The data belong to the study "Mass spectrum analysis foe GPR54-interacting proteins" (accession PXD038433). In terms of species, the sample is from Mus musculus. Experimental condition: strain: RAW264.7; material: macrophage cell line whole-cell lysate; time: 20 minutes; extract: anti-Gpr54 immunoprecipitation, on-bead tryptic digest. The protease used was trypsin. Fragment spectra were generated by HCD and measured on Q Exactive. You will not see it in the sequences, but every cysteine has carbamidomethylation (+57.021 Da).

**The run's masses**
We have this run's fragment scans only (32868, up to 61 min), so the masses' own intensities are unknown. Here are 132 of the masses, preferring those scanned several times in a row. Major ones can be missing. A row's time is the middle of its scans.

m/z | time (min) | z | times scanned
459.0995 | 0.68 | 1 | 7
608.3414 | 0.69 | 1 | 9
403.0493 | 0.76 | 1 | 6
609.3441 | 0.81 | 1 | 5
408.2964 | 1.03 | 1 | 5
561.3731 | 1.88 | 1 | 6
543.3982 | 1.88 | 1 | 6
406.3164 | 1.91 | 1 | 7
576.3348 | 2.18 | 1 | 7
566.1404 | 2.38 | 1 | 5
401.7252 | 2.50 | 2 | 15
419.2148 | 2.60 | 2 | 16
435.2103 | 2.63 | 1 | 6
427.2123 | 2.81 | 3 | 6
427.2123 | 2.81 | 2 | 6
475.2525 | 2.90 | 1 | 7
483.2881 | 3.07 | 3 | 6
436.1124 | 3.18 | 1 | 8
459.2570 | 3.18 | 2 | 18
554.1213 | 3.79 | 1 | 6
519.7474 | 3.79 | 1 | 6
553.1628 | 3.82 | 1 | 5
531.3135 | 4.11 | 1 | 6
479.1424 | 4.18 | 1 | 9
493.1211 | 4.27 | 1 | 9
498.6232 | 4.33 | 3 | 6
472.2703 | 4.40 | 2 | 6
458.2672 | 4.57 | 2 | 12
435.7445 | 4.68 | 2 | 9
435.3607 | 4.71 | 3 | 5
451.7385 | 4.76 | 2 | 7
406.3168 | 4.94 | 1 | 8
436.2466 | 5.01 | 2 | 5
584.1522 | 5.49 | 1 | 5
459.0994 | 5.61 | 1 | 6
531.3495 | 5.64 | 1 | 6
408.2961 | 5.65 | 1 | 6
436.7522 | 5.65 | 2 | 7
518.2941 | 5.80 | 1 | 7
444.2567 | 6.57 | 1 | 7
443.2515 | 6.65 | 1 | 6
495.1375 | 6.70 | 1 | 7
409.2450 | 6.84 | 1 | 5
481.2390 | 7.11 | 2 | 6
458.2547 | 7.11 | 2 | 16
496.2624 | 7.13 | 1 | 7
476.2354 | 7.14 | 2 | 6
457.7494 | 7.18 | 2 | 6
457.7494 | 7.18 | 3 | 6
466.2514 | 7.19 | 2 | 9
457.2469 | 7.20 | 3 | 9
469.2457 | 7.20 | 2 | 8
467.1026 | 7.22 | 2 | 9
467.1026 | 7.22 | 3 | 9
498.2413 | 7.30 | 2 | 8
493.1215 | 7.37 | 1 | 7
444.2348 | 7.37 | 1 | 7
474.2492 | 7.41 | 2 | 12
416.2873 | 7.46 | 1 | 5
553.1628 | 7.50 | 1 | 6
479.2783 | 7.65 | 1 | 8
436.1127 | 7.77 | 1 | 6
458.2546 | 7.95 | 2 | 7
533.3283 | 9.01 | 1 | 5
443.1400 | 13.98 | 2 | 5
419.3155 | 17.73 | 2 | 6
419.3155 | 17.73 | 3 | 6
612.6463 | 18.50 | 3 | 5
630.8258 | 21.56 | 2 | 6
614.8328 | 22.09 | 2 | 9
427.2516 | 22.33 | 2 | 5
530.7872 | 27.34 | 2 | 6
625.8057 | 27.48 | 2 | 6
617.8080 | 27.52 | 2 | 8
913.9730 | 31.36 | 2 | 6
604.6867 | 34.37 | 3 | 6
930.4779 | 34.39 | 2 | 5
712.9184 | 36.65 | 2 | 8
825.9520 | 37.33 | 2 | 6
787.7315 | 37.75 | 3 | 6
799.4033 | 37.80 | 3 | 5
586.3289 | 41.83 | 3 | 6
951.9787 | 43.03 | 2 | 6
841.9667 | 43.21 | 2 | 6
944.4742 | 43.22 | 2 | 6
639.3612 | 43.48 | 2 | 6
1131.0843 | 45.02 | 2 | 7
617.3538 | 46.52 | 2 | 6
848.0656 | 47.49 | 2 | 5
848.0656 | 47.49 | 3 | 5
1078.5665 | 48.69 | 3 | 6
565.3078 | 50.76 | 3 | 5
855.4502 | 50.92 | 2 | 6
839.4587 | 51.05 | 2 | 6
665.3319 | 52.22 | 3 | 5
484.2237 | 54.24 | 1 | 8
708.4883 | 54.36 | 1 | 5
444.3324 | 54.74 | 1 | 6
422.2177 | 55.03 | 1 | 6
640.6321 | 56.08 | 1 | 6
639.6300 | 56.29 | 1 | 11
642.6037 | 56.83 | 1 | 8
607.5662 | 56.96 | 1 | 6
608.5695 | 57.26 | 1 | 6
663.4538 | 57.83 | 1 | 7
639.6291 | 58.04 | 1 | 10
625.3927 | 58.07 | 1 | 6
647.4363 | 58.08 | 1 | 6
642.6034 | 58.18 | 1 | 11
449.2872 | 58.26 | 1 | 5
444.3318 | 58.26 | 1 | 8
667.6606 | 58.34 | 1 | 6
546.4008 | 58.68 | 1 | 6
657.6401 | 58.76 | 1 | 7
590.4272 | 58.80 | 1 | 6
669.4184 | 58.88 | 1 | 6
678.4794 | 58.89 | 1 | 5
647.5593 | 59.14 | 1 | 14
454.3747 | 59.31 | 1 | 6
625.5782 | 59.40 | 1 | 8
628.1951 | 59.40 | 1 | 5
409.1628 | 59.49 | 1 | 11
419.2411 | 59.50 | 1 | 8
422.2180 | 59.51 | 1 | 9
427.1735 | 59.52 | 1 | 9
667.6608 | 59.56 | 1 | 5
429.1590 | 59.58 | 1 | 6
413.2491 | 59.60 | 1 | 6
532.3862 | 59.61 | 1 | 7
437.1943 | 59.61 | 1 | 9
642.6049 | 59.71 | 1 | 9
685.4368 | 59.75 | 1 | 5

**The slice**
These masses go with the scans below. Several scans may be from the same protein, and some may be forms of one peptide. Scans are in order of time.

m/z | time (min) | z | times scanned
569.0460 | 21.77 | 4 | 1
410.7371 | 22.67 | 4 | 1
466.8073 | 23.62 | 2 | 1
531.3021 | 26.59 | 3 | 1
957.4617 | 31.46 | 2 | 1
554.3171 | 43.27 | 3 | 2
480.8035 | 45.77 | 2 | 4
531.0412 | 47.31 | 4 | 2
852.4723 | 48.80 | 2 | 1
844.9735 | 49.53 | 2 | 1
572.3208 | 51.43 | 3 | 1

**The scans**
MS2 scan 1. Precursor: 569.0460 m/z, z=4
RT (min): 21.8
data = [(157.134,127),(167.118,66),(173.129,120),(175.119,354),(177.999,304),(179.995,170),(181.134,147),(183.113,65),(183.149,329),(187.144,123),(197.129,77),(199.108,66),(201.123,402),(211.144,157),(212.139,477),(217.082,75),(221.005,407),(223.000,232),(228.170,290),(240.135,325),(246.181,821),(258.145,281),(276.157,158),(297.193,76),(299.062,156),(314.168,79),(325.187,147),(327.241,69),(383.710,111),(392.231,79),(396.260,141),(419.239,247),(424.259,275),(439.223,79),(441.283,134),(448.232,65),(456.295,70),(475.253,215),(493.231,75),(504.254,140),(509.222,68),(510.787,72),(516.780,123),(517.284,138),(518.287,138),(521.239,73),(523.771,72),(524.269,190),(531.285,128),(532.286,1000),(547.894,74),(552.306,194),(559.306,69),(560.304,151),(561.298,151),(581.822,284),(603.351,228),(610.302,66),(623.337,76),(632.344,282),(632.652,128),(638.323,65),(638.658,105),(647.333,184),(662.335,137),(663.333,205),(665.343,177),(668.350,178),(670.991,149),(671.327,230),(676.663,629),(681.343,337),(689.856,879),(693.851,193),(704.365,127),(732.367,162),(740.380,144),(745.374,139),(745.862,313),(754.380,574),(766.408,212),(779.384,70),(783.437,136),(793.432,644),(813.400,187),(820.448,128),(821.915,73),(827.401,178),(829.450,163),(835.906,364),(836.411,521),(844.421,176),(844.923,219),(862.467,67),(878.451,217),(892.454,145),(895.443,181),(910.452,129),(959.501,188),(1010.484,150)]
Putative peptide: [+43.0058]-RSPSRPLPEVTDEYKNDVK (confidence 0.60)
Protein: Lupus La protein homolog (Ssb, P32067), if the peptide is right
Fragment matches: 228.170 is y2-H2O; 246.181 is y2; 314.168 is b5++; 383.710 is y6++; 419.239 is b7++; 439.223 is y7-H2O++; 448.232 is y7++; 475.253 is y4; 521.239 is int YKND; 523.771 is b9-NH3++; 532.286 is b9++; 581.822 is b10++; 603.351 is y5; 610.302 is b5-NH3; 623.337 is b11-H2O++; 632.344 is b11++; 638.323 is b16+++; 638.658 is b16+++ iso1; 676.663 is b17+++; 681.343 is b12-NH3++; 689.856 is b12++; 745.374 is b13-H2O++; 745.862 is b13-NH3++; 754.380 is b13++; 766.408 is y6; 820.448 is b7-NH3; 827.401 is b14-NH3++; 835.906 is b14++; 836.411 is b14++ iso1; 895.443 is y7; 1010.484 is y8

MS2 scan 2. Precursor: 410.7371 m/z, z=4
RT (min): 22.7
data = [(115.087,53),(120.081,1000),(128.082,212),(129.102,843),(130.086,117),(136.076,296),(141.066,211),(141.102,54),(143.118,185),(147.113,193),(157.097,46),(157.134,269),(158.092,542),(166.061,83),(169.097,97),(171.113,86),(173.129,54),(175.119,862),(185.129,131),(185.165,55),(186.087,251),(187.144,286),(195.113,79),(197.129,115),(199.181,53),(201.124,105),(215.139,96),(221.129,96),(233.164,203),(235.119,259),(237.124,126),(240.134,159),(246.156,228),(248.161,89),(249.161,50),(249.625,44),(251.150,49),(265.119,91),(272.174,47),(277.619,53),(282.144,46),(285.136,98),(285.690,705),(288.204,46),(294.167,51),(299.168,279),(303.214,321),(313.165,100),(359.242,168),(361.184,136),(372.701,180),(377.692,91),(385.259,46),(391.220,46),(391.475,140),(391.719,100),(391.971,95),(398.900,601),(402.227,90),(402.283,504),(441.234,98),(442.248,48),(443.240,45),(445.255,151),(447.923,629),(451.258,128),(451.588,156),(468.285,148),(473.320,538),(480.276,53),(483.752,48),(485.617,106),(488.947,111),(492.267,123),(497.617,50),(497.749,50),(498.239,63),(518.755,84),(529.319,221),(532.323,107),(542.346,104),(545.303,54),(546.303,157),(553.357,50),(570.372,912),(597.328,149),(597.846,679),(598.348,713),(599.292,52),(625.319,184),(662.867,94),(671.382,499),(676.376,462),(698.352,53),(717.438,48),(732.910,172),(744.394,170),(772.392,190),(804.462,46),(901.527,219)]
Putative peptide: NALFHRPSFPAVKR (confidence 0.99)
Protein: MKI67 FHA domain-interacting nucleolar phosphoprotein (Nifk, Q91VE6)
Fragment matches: 120.081 is F immonium; 141.102 is int PA-CO; 143.118 is int AV-CO; 157.134 is int AL-CO; 158.092 is a2; 169.097 is int PA; 171.113 is int AV; 175.119 is y1; 185.129 is int AL; 186.087 is b2; 282.144 is b3-NH3; 285.136 is int FH; 285.690 is y5++; 294.167 is int HR; 299.168 is b3; 303.214 is y2; 385.259 is y3-NH3; 391.220 is int HRP; 398.900 is y10+++; 402.283 is y3; 441.234 is int FHR; 447.923 is y11+++; 473.320 is y4; 485.617 is y12+++; 529.319 is y9++; 570.372 is y5; 597.846 is y10++; 598.348 is y10++ iso1; 662.867 is y11-NH3++; 671.382 is y11++; 717.438 is y6; 901.527 is y8

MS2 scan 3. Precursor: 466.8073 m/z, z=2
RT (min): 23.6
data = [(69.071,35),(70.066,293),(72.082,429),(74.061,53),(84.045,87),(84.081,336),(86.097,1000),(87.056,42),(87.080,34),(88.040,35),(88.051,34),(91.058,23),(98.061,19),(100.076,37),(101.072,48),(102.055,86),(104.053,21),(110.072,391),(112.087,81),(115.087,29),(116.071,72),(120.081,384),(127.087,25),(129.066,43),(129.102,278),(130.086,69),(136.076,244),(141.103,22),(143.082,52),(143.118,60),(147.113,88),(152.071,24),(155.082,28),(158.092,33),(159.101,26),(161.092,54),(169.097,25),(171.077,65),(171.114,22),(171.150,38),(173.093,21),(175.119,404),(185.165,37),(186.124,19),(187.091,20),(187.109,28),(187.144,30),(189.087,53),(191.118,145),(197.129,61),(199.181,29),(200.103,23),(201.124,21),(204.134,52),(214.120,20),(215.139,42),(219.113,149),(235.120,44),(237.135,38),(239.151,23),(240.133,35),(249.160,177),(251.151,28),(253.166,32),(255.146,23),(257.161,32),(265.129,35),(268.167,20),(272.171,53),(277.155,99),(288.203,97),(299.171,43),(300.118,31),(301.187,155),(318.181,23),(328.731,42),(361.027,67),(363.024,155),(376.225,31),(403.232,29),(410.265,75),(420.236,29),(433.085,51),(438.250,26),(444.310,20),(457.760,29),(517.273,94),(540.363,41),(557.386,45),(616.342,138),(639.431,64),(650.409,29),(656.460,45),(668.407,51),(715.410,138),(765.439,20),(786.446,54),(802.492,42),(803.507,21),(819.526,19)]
Putative peptide: IYVLLRR (confidence 0.85)
Protein: Enhancer of rudimentary homolog (Erh, P84089)
Fragment matches: 72.082 is V immonium; 86.097 is L/I immonium; 112.087 is R-NH3 immonium; 136.076 is Y immonium; 158.092 is y1-NH3; 175.119 is y1; 249.160 is a2; 277.155 is b2; 328.731 is y5++; 376.225 is b3; 410.265 is y6++; 444.310 is y3; 540.363 is y4-NH3; 557.386 is y4; 639.431 is y5-NH3; 656.460 is y5; 802.492 is y6-NH3; 819.526 is y6

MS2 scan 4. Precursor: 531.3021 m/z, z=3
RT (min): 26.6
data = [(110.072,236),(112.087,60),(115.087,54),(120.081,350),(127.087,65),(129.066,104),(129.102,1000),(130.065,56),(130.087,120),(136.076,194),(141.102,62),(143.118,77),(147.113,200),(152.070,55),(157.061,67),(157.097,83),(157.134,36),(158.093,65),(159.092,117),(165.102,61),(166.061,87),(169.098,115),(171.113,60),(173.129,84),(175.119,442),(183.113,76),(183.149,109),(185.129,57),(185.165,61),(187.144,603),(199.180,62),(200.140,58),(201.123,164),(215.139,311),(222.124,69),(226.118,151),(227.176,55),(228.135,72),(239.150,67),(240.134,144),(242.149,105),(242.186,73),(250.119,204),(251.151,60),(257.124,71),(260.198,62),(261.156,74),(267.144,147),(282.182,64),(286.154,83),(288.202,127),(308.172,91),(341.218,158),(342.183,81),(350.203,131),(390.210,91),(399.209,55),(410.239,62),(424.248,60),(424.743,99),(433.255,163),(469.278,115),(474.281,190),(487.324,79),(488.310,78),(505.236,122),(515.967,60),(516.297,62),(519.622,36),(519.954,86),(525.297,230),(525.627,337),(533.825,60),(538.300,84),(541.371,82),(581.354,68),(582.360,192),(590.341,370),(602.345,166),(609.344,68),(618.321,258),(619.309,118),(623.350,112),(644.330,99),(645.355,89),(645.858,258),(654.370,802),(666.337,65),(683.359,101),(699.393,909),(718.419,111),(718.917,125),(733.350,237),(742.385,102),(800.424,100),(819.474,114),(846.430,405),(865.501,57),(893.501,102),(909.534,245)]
Putative peptide: [+27.9949]-QKQNRPIPQWIR (confidence 0.85)
Protein: Large ribosomal subunit protein eL39 (Rpl39, P62892)
Fragment matches: 112.087 is R-NH3 immonium; 129.066 is a1; 157.061 is b1; 158.093 is y1-NH3; 159.092 is W immonium; 175.119 is y1; 267.144 is b2-H2O; 288.202 is y2; 342.183 is b5++; 350.203 is y5++; 399.209 is int QNR; 474.281 is y3; 525.297 is parent-H2O+++; 525.627 is parent-NH3+++; 590.341 is y9++; 602.345 is y4; 644.330 is b10-NH3++; 645.858 is y10-NH3++; 654.370 is y10++; 666.337 is b5-NH3; 683.359 is b5; 699.393 is y5; 718.419 is y11++; 718.917 is y11++ iso1; 865.501 is a7; 893.501 is b7; 909.534 is y7

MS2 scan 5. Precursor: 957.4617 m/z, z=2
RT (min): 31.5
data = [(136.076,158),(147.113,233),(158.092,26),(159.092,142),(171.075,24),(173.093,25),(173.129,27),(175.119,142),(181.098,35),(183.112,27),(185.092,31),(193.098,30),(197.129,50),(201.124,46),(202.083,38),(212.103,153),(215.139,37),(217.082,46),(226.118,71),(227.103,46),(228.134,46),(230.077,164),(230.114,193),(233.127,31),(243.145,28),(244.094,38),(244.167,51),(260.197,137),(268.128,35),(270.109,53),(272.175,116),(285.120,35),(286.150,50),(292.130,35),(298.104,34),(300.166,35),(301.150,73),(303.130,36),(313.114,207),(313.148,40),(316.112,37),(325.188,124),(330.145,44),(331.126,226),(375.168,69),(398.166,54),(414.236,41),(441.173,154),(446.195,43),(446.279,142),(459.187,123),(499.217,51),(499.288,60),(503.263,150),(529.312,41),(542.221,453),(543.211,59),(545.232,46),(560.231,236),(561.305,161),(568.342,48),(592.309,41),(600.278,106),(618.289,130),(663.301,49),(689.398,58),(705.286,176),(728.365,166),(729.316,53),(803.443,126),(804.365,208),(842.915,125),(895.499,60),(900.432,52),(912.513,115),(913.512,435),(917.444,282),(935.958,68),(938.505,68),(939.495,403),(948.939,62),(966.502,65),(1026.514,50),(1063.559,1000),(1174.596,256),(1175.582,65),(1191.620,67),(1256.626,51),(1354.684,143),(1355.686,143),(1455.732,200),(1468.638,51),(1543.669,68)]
Putative peptide: [+43.0058]-ADTQTYQPYNKDWIK (confidence 0.90)
Protein: Enhancer of rudimentary homolog (Erh, P84089)
Fragment matches: 136.076 is Y immonium; 147.113 is y1; 159.092 is W immonium; 202.083 is a2; 212.103 is int TQ-H2O; 217.082 is int DT; 226.118 is int QP; 230.077 is b2; 230.114 is int TQ; 243.145 is int NK; 260.197 is y2; 292.130 is int YQ; 303.130 is a3; 313.114 is b3-H2O; 331.126 is b3; 375.168 is int PYN; 441.173 is b4-H2O; 446.279 is y3; 459.187 is b4; 503.263 is int PYNK; 542.221 is b5-H2O; 543.211 is b5-NH3; 560.231 is b5; 561.305 is y4; 618.289 is int PYNKD; 689.398 is y5; 705.286 is b6-H2O; 728.365 is y11++; 803.443 is y6; 804.365 is int PYNKDW; 842.915 is y13++; 900.432 is y14++; 948.939 is parent-NH3++; 966.502 is y7; 1063.559 is y8; 1174.596 is y9-NH3; 1191.620 is y9; 1354.684 is y10; 1355.686 is y10 iso1; 1455.732 is y11; 1468.638 is b12

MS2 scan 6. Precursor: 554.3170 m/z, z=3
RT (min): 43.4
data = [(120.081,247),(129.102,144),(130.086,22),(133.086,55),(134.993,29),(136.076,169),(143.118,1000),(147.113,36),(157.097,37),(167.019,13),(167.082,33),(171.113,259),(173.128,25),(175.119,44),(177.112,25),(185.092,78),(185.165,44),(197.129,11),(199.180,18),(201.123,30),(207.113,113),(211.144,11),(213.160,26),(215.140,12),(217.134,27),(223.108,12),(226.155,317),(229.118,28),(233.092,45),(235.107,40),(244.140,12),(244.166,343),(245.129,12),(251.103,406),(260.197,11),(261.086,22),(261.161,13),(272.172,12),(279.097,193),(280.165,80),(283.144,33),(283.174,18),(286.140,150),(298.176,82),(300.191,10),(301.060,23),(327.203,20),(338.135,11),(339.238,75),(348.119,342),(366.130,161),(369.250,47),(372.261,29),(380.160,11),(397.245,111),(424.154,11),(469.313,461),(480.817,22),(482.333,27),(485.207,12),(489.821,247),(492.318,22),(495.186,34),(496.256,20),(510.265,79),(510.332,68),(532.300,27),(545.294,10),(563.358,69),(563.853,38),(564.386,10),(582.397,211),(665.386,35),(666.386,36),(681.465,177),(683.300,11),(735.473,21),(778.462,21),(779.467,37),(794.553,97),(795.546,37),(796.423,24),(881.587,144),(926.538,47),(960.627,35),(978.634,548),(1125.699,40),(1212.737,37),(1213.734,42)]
Putative peptide: GIDYSFPSLVLPKPK (confidence 0.99)
Protein: MKI67 FHA domain-interacting nucleolar phosphoprotein (Nifk, Q91VE6)
Fragment matches: 120.081 is F immonium; 129.102 is y1-H2O; 130.086 is y1-NH3; 136.076 is Y immonium; 143.118 is a2; 147.113 is y1; 157.097 is int PS-CO; 167.082 is int PS-H2O; 171.113 is b2; 173.128 is int SL-CO; 185.092 is int PS; 185.165 is int LV-CO; 201.123 is int SL; 207.113 is int SF-CO; 211.144 is int LP; 213.160 is int LV; 217.134 is int FP-CO; 223.108 is int YS-CO; 226.155 is y2-H2O; 229.118 is int ID; 233.092 is int YS-H2O; 235.107 is int SF; 244.166 is y2; 245.129 is int FP; 251.103 is int YS; 279.097 is int DY; 280.165 is int PSL-H2O; 286.140 is b3; 298.176 is int PSL; 300.191 is int SLV; 339.238 is int LPK; 348.119 is int DYS-H2O; 366.130 is int DYS; 372.261 is y3; 397.245 is int PSLV; 469.313 is y4; 480.817 is y9-H2O++; 489.821 is y9++; 510.332 is int PSLVL; 563.358 is y10++; 582.397 is y5; 681.465 is y6; 683.300 is b6; 794.553 is y7; 881.587 is y8; 960.627 is y9-H2O; 978.634 is y9; 1125.699 is y10; 1212.737 is y11; 1213.734 is y11 iso1

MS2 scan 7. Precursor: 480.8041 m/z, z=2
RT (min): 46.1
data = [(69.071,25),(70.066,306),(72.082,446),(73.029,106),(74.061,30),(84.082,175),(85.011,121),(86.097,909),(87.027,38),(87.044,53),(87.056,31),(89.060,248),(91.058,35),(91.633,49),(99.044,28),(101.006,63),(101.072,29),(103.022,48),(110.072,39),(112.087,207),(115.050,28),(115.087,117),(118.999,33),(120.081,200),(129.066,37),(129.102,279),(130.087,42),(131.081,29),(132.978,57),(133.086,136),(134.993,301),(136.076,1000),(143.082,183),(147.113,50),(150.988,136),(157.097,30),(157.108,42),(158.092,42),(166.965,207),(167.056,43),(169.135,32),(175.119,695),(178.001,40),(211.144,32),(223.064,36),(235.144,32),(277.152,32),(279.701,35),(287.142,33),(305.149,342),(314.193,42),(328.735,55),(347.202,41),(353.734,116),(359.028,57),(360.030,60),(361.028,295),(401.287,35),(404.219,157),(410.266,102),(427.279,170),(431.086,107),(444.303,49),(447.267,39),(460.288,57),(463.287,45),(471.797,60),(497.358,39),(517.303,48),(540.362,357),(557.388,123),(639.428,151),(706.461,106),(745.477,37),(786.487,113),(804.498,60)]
Compared with scan 3, this peptide measures about 27.99 Da heavier. Shared peaks include that scan's y1, y3, y4, y5++ and y6++. Shifted by that mass: that scan's b2 to 305.149, b3 to 404.219.
Putative peptide: [+27.9949]-IYVLLRR (confidence 0.85)
Protein: Enhancer of rudimentary homolog (Erh, P84089)
Fragment matches: 72.082 is V immonium; 86.097 is L/I immonium; 112.087 is R-NH3 immonium; 136.076 is Y immonium; 157.108 is y1-H2O; 158.092 is y1-NH3; 175.119 is y1; 277.152 is a2; 287.142 is b2-H2O; 305.149 is b2; 314.193 is y2-NH3; 328.735 is y5++; 404.219 is b3; 410.266 is y6++; 427.279 is y3-NH3; 444.303 is y3; 471.797 is parent-H2O++; 517.303 is b4; 540.362 is y4-NH3; 557.388 is y4; 639.428 is y5-NH3; 786.487 is b6

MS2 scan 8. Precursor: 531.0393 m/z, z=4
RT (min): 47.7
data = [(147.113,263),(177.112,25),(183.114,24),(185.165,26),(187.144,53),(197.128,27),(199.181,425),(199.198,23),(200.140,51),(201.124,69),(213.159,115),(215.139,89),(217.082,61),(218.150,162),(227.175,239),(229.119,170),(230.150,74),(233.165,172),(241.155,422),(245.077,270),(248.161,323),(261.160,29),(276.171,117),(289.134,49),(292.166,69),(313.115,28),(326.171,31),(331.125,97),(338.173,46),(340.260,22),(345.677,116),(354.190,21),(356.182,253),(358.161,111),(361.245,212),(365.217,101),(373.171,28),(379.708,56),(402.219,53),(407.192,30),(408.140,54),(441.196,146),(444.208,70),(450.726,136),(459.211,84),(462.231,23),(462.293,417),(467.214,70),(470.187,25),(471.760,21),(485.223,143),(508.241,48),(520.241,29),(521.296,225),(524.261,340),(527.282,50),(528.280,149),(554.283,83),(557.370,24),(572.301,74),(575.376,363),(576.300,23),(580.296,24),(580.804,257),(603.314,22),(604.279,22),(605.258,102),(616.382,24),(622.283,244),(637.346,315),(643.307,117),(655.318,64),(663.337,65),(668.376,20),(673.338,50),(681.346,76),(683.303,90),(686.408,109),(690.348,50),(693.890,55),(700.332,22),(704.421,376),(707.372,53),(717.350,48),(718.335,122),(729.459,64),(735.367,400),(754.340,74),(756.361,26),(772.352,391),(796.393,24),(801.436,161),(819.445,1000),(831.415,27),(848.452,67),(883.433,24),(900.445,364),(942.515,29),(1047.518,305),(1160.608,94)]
Putative peptide: YKDTNLLILFKEDYFAK (confidence 0.99)
Protein: Lupus La protein homolog (Ssb, P32067)
Fragment matches: 147.113 is y1; 183.114 is y3++; 200.140 is y2-H2O; 201.124 is y2-NH3; 218.150 is y2; 292.166 is b2; 313.115 is int DTN-H2O; 331.125 is int DTN; 340.260 is int LLI; 365.217 is y3; 373.171 is int KED; 407.192 is b3; 408.140 is int EDY; 444.208 is int DTNL; 450.726 is y7++; 508.241 is b4; 520.241 is int FKED; 524.261 is y8++; 528.280 is y4; 580.804 is y9++; 605.258 is b5-NH3; 622.283 is b5; 637.346 is y10++; 643.307 is y5; 693.890 is y11++; 707.372 is a6; 717.350 is b6-H2O; 718.335 is b6-NH3; 735.367 is b6; 754.340 is y6-H2O; 772.352 is y6; 848.452 is b7; 900.445 is y7; 1047.518 is y8; 1160.608 is y9

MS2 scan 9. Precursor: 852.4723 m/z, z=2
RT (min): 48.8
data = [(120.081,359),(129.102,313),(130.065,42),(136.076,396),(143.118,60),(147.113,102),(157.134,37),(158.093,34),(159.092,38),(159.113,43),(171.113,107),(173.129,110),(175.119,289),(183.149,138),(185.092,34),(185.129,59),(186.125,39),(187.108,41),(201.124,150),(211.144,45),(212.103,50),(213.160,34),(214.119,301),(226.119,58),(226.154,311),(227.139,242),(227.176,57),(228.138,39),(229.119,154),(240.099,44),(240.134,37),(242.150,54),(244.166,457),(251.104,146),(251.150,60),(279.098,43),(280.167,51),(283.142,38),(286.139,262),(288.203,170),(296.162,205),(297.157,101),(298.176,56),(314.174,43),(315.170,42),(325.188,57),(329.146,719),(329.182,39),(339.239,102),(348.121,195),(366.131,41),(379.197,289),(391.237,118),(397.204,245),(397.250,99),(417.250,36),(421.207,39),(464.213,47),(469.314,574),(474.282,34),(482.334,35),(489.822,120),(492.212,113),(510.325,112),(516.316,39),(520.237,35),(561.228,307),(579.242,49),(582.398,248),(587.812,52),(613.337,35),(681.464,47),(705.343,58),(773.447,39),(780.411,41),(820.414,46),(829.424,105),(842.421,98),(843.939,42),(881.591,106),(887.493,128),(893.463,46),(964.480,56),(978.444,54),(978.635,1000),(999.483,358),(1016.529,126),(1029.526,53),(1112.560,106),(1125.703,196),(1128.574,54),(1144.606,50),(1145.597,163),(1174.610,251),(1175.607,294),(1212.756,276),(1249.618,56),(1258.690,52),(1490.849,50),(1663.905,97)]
Relative to scan 6, this peptide measures about 43.00 Da heavier. Recurring here: that scan's y2, y4, y5, y6, y8, y9, y9++ and y10. Moved by the same mass: scan 6's b2 to 214.119, b3 to 329.146.
Putative peptide: [+43.0058]-GIDYSFPSLVLPKPK (confidence 0.90)
Protein: MKI67 FHA domain-interacting nucleolar phosphoprotein (Nifk, Q91VE6)
Fragment matches: 120.081 is F immonium; 129.102 is y1-H2O; 136.076 is Y immonium; 147.113 is y1; 173.129 is int SL-CO; 183.149 is int LP-CO; 185.092 is int PS; 186.125 is a2; 201.124 is int SL; 211.144 is int LP; 213.160 is int LV; 214.119 is b2; 226.154 is y2-H2O; 227.139 is y2-NH3; 229.119 is int ID; 244.166 is y2; 251.104 is int YS; 279.098 is int DY; 280.167 is int PSL-H2O; 298.176 is int PSL; 329.146 is b3; 339.239 is int LPK; 348.121 is int DYS-H2O; 366.131 is int DYS; 464.213 is a4; 469.314 is y4; 489.822 is y9++; 492.212 is b4; 561.228 is b5-H2O; 579.242 is b5; 582.398 is y5; 681.464 is y6; 881.591 is y8; 978.635 is y9; 1125.703 is y10

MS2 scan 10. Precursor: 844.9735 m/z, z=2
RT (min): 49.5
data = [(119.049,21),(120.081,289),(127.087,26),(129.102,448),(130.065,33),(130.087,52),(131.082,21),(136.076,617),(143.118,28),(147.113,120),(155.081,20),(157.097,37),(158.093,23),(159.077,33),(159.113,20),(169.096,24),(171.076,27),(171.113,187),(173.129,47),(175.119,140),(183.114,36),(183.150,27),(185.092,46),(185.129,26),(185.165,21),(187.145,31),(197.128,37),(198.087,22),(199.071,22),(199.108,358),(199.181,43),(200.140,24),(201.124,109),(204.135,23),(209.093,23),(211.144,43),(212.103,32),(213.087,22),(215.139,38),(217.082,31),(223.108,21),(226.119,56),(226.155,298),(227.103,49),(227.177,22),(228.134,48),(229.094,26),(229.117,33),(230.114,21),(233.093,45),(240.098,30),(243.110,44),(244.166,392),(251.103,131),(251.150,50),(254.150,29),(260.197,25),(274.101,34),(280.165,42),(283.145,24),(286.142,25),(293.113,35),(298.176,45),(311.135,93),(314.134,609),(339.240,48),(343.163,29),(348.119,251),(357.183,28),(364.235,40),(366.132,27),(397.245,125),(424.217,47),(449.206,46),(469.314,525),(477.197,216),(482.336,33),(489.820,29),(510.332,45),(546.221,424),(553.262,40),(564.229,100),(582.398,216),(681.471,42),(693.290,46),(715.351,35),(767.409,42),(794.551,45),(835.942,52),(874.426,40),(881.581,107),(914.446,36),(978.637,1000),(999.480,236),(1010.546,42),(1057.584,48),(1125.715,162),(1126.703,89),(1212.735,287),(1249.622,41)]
Relative to scan 6, this peptide measures about 28.00 Da heavier. The peaks in common include that scan's y5, y6, y7, y8, y9, y9++, y10 and y11. Moved by the same mass: scan 6's b3 to 314.134.
Putative peptide: [+27.9949]-GIDYSFPSLVLPKPK (confidence 0.90)
Protein: MKI67 FHA domain-interacting nucleolar phosphoprotein (Nifk, Q91VE6)
Fragment matches: 120.081 is F immonium; 129.102 is y1-H2O; 130.087 is y1-NH3; 136.076 is Y immonium; 147.113 is y1; 157.097 is int PS-CO; 171.113 is a2; 173.129 is int SL-CO; 183.114 is int SL-H2O; 183.150 is int LP-CO; 185.092 is int PS; 199.108 is b2; 201.124 is int SL; 211.144 is int LP; 223.108 is int YS-CO; 226.155 is y2-H2O; 229.117 is int ID; 233.093 is int YS-H2O; 244.166 is y2; 251.103 is int YS; 280.165 is int PSL-H2O; 286.142 is a3; 298.176 is int PSL; 314.134 is b3; 339.240 is int LPK; 348.119 is int DYS-H2O; 366.132 is int DYS; 397.245 is int PSLV; 449.206 is a4; 469.314 is y4; 477.197 is b4; 489.820 is y9++; 510.332 is int PSLVL; 546.221 is b5-H2O; 564.229 is b5; 582.398 is y5; 681.471 is y6; 693.290 is b6-H2O; 794.551 is y7; 881.581 is y8; 978.637 is y9; 1125.715 is y10; 1212.735 is y11

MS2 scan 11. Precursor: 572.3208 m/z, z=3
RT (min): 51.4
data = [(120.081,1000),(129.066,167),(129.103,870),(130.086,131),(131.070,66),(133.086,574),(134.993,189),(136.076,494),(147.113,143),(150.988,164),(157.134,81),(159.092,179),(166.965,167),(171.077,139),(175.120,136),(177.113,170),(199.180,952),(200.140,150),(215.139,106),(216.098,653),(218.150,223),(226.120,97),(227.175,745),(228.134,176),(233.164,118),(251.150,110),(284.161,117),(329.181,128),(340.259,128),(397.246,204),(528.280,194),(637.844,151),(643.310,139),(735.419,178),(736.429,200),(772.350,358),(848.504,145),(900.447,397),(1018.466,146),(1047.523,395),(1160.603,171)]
Relative to scan 8, this peptide measures about 406.19 Da lighter. Recurring here: that scan's y1, y2, y4, y5, y6, y7, y8 and y9. Shifted by that mass: that scan's b5 to 216.098 (b2 here), b6 to 329.181 (b3 here).
Putative peptide: TNLLILFKEDYFAK (confidence 0.99)
Protein: Lupus La protein homolog (Ssb, P32067)
Fragment matches: 120.081 is F immonium; 129.103 is y1-H2O; 130.086 is y1-NH3; 136.076 is Y immonium; 147.113 is y1; 199.180 is int LL-CO; 200.140 is y2-H2O; 216.098 is b2; 218.150 is y2; 227.175 is int LL; 228.134 is int NL; 329.181 is b3; 340.259 is int LLI; 528.280 is y4; 643.310 is y5; 772.350 is y6; 900.447 is y7; 1047.523 is y8; 1160.603 is y9

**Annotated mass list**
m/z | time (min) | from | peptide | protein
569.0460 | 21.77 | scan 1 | [+43.0058]-RSPSRPLPEVTDEYKNDVK (uncertain) | Ssb, if the peptide is right
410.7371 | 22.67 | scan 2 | NALFHRPSFPAVKR | Nifk
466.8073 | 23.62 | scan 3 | IYVLLRR | Erh
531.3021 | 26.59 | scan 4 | [+27.9949]-QKQNRPIPQWIR | Rpl39
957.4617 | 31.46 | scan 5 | [+43.0058]-ADTQTYQPYNKDWIK | Erh
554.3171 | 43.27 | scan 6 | GIDYSFPSLVLPKPK | Nifk
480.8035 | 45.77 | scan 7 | [+27.9949]-IYVLLRR | Erh
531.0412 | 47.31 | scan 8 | YKDTNLLILFKEDYFAK | Ssb
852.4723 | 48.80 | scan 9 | [+43.0058]-GIDYSFPSLVLPKPK | Nifk
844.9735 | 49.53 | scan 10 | [+27.9949]-GIDYSFPSLVLPKPK | Nifk
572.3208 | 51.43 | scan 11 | TNLLILFKEDYFAK | Ssb

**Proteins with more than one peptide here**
- Scans 2, 6, 9 and 10: 2 peptides of MKI67 FHA domain-interacting nucleolar phosphoprotein (Nifk, Q91VE6). These scans cover residues 137-150 and 182-196 of its 317 residues.
- Scans 3, 5 and 7: 2 peptides of Enhancer of rudimentary homolog (Erh, P84089). These scans cover residues 74-88 and 91-97 of its 104 residues.
- Scans 8 and 11: 2 peptides of Lupus La protein homolog (Ssb, P32067). These scans cover residues 175-191 of its 415 residues. Scan 1 may belong here too.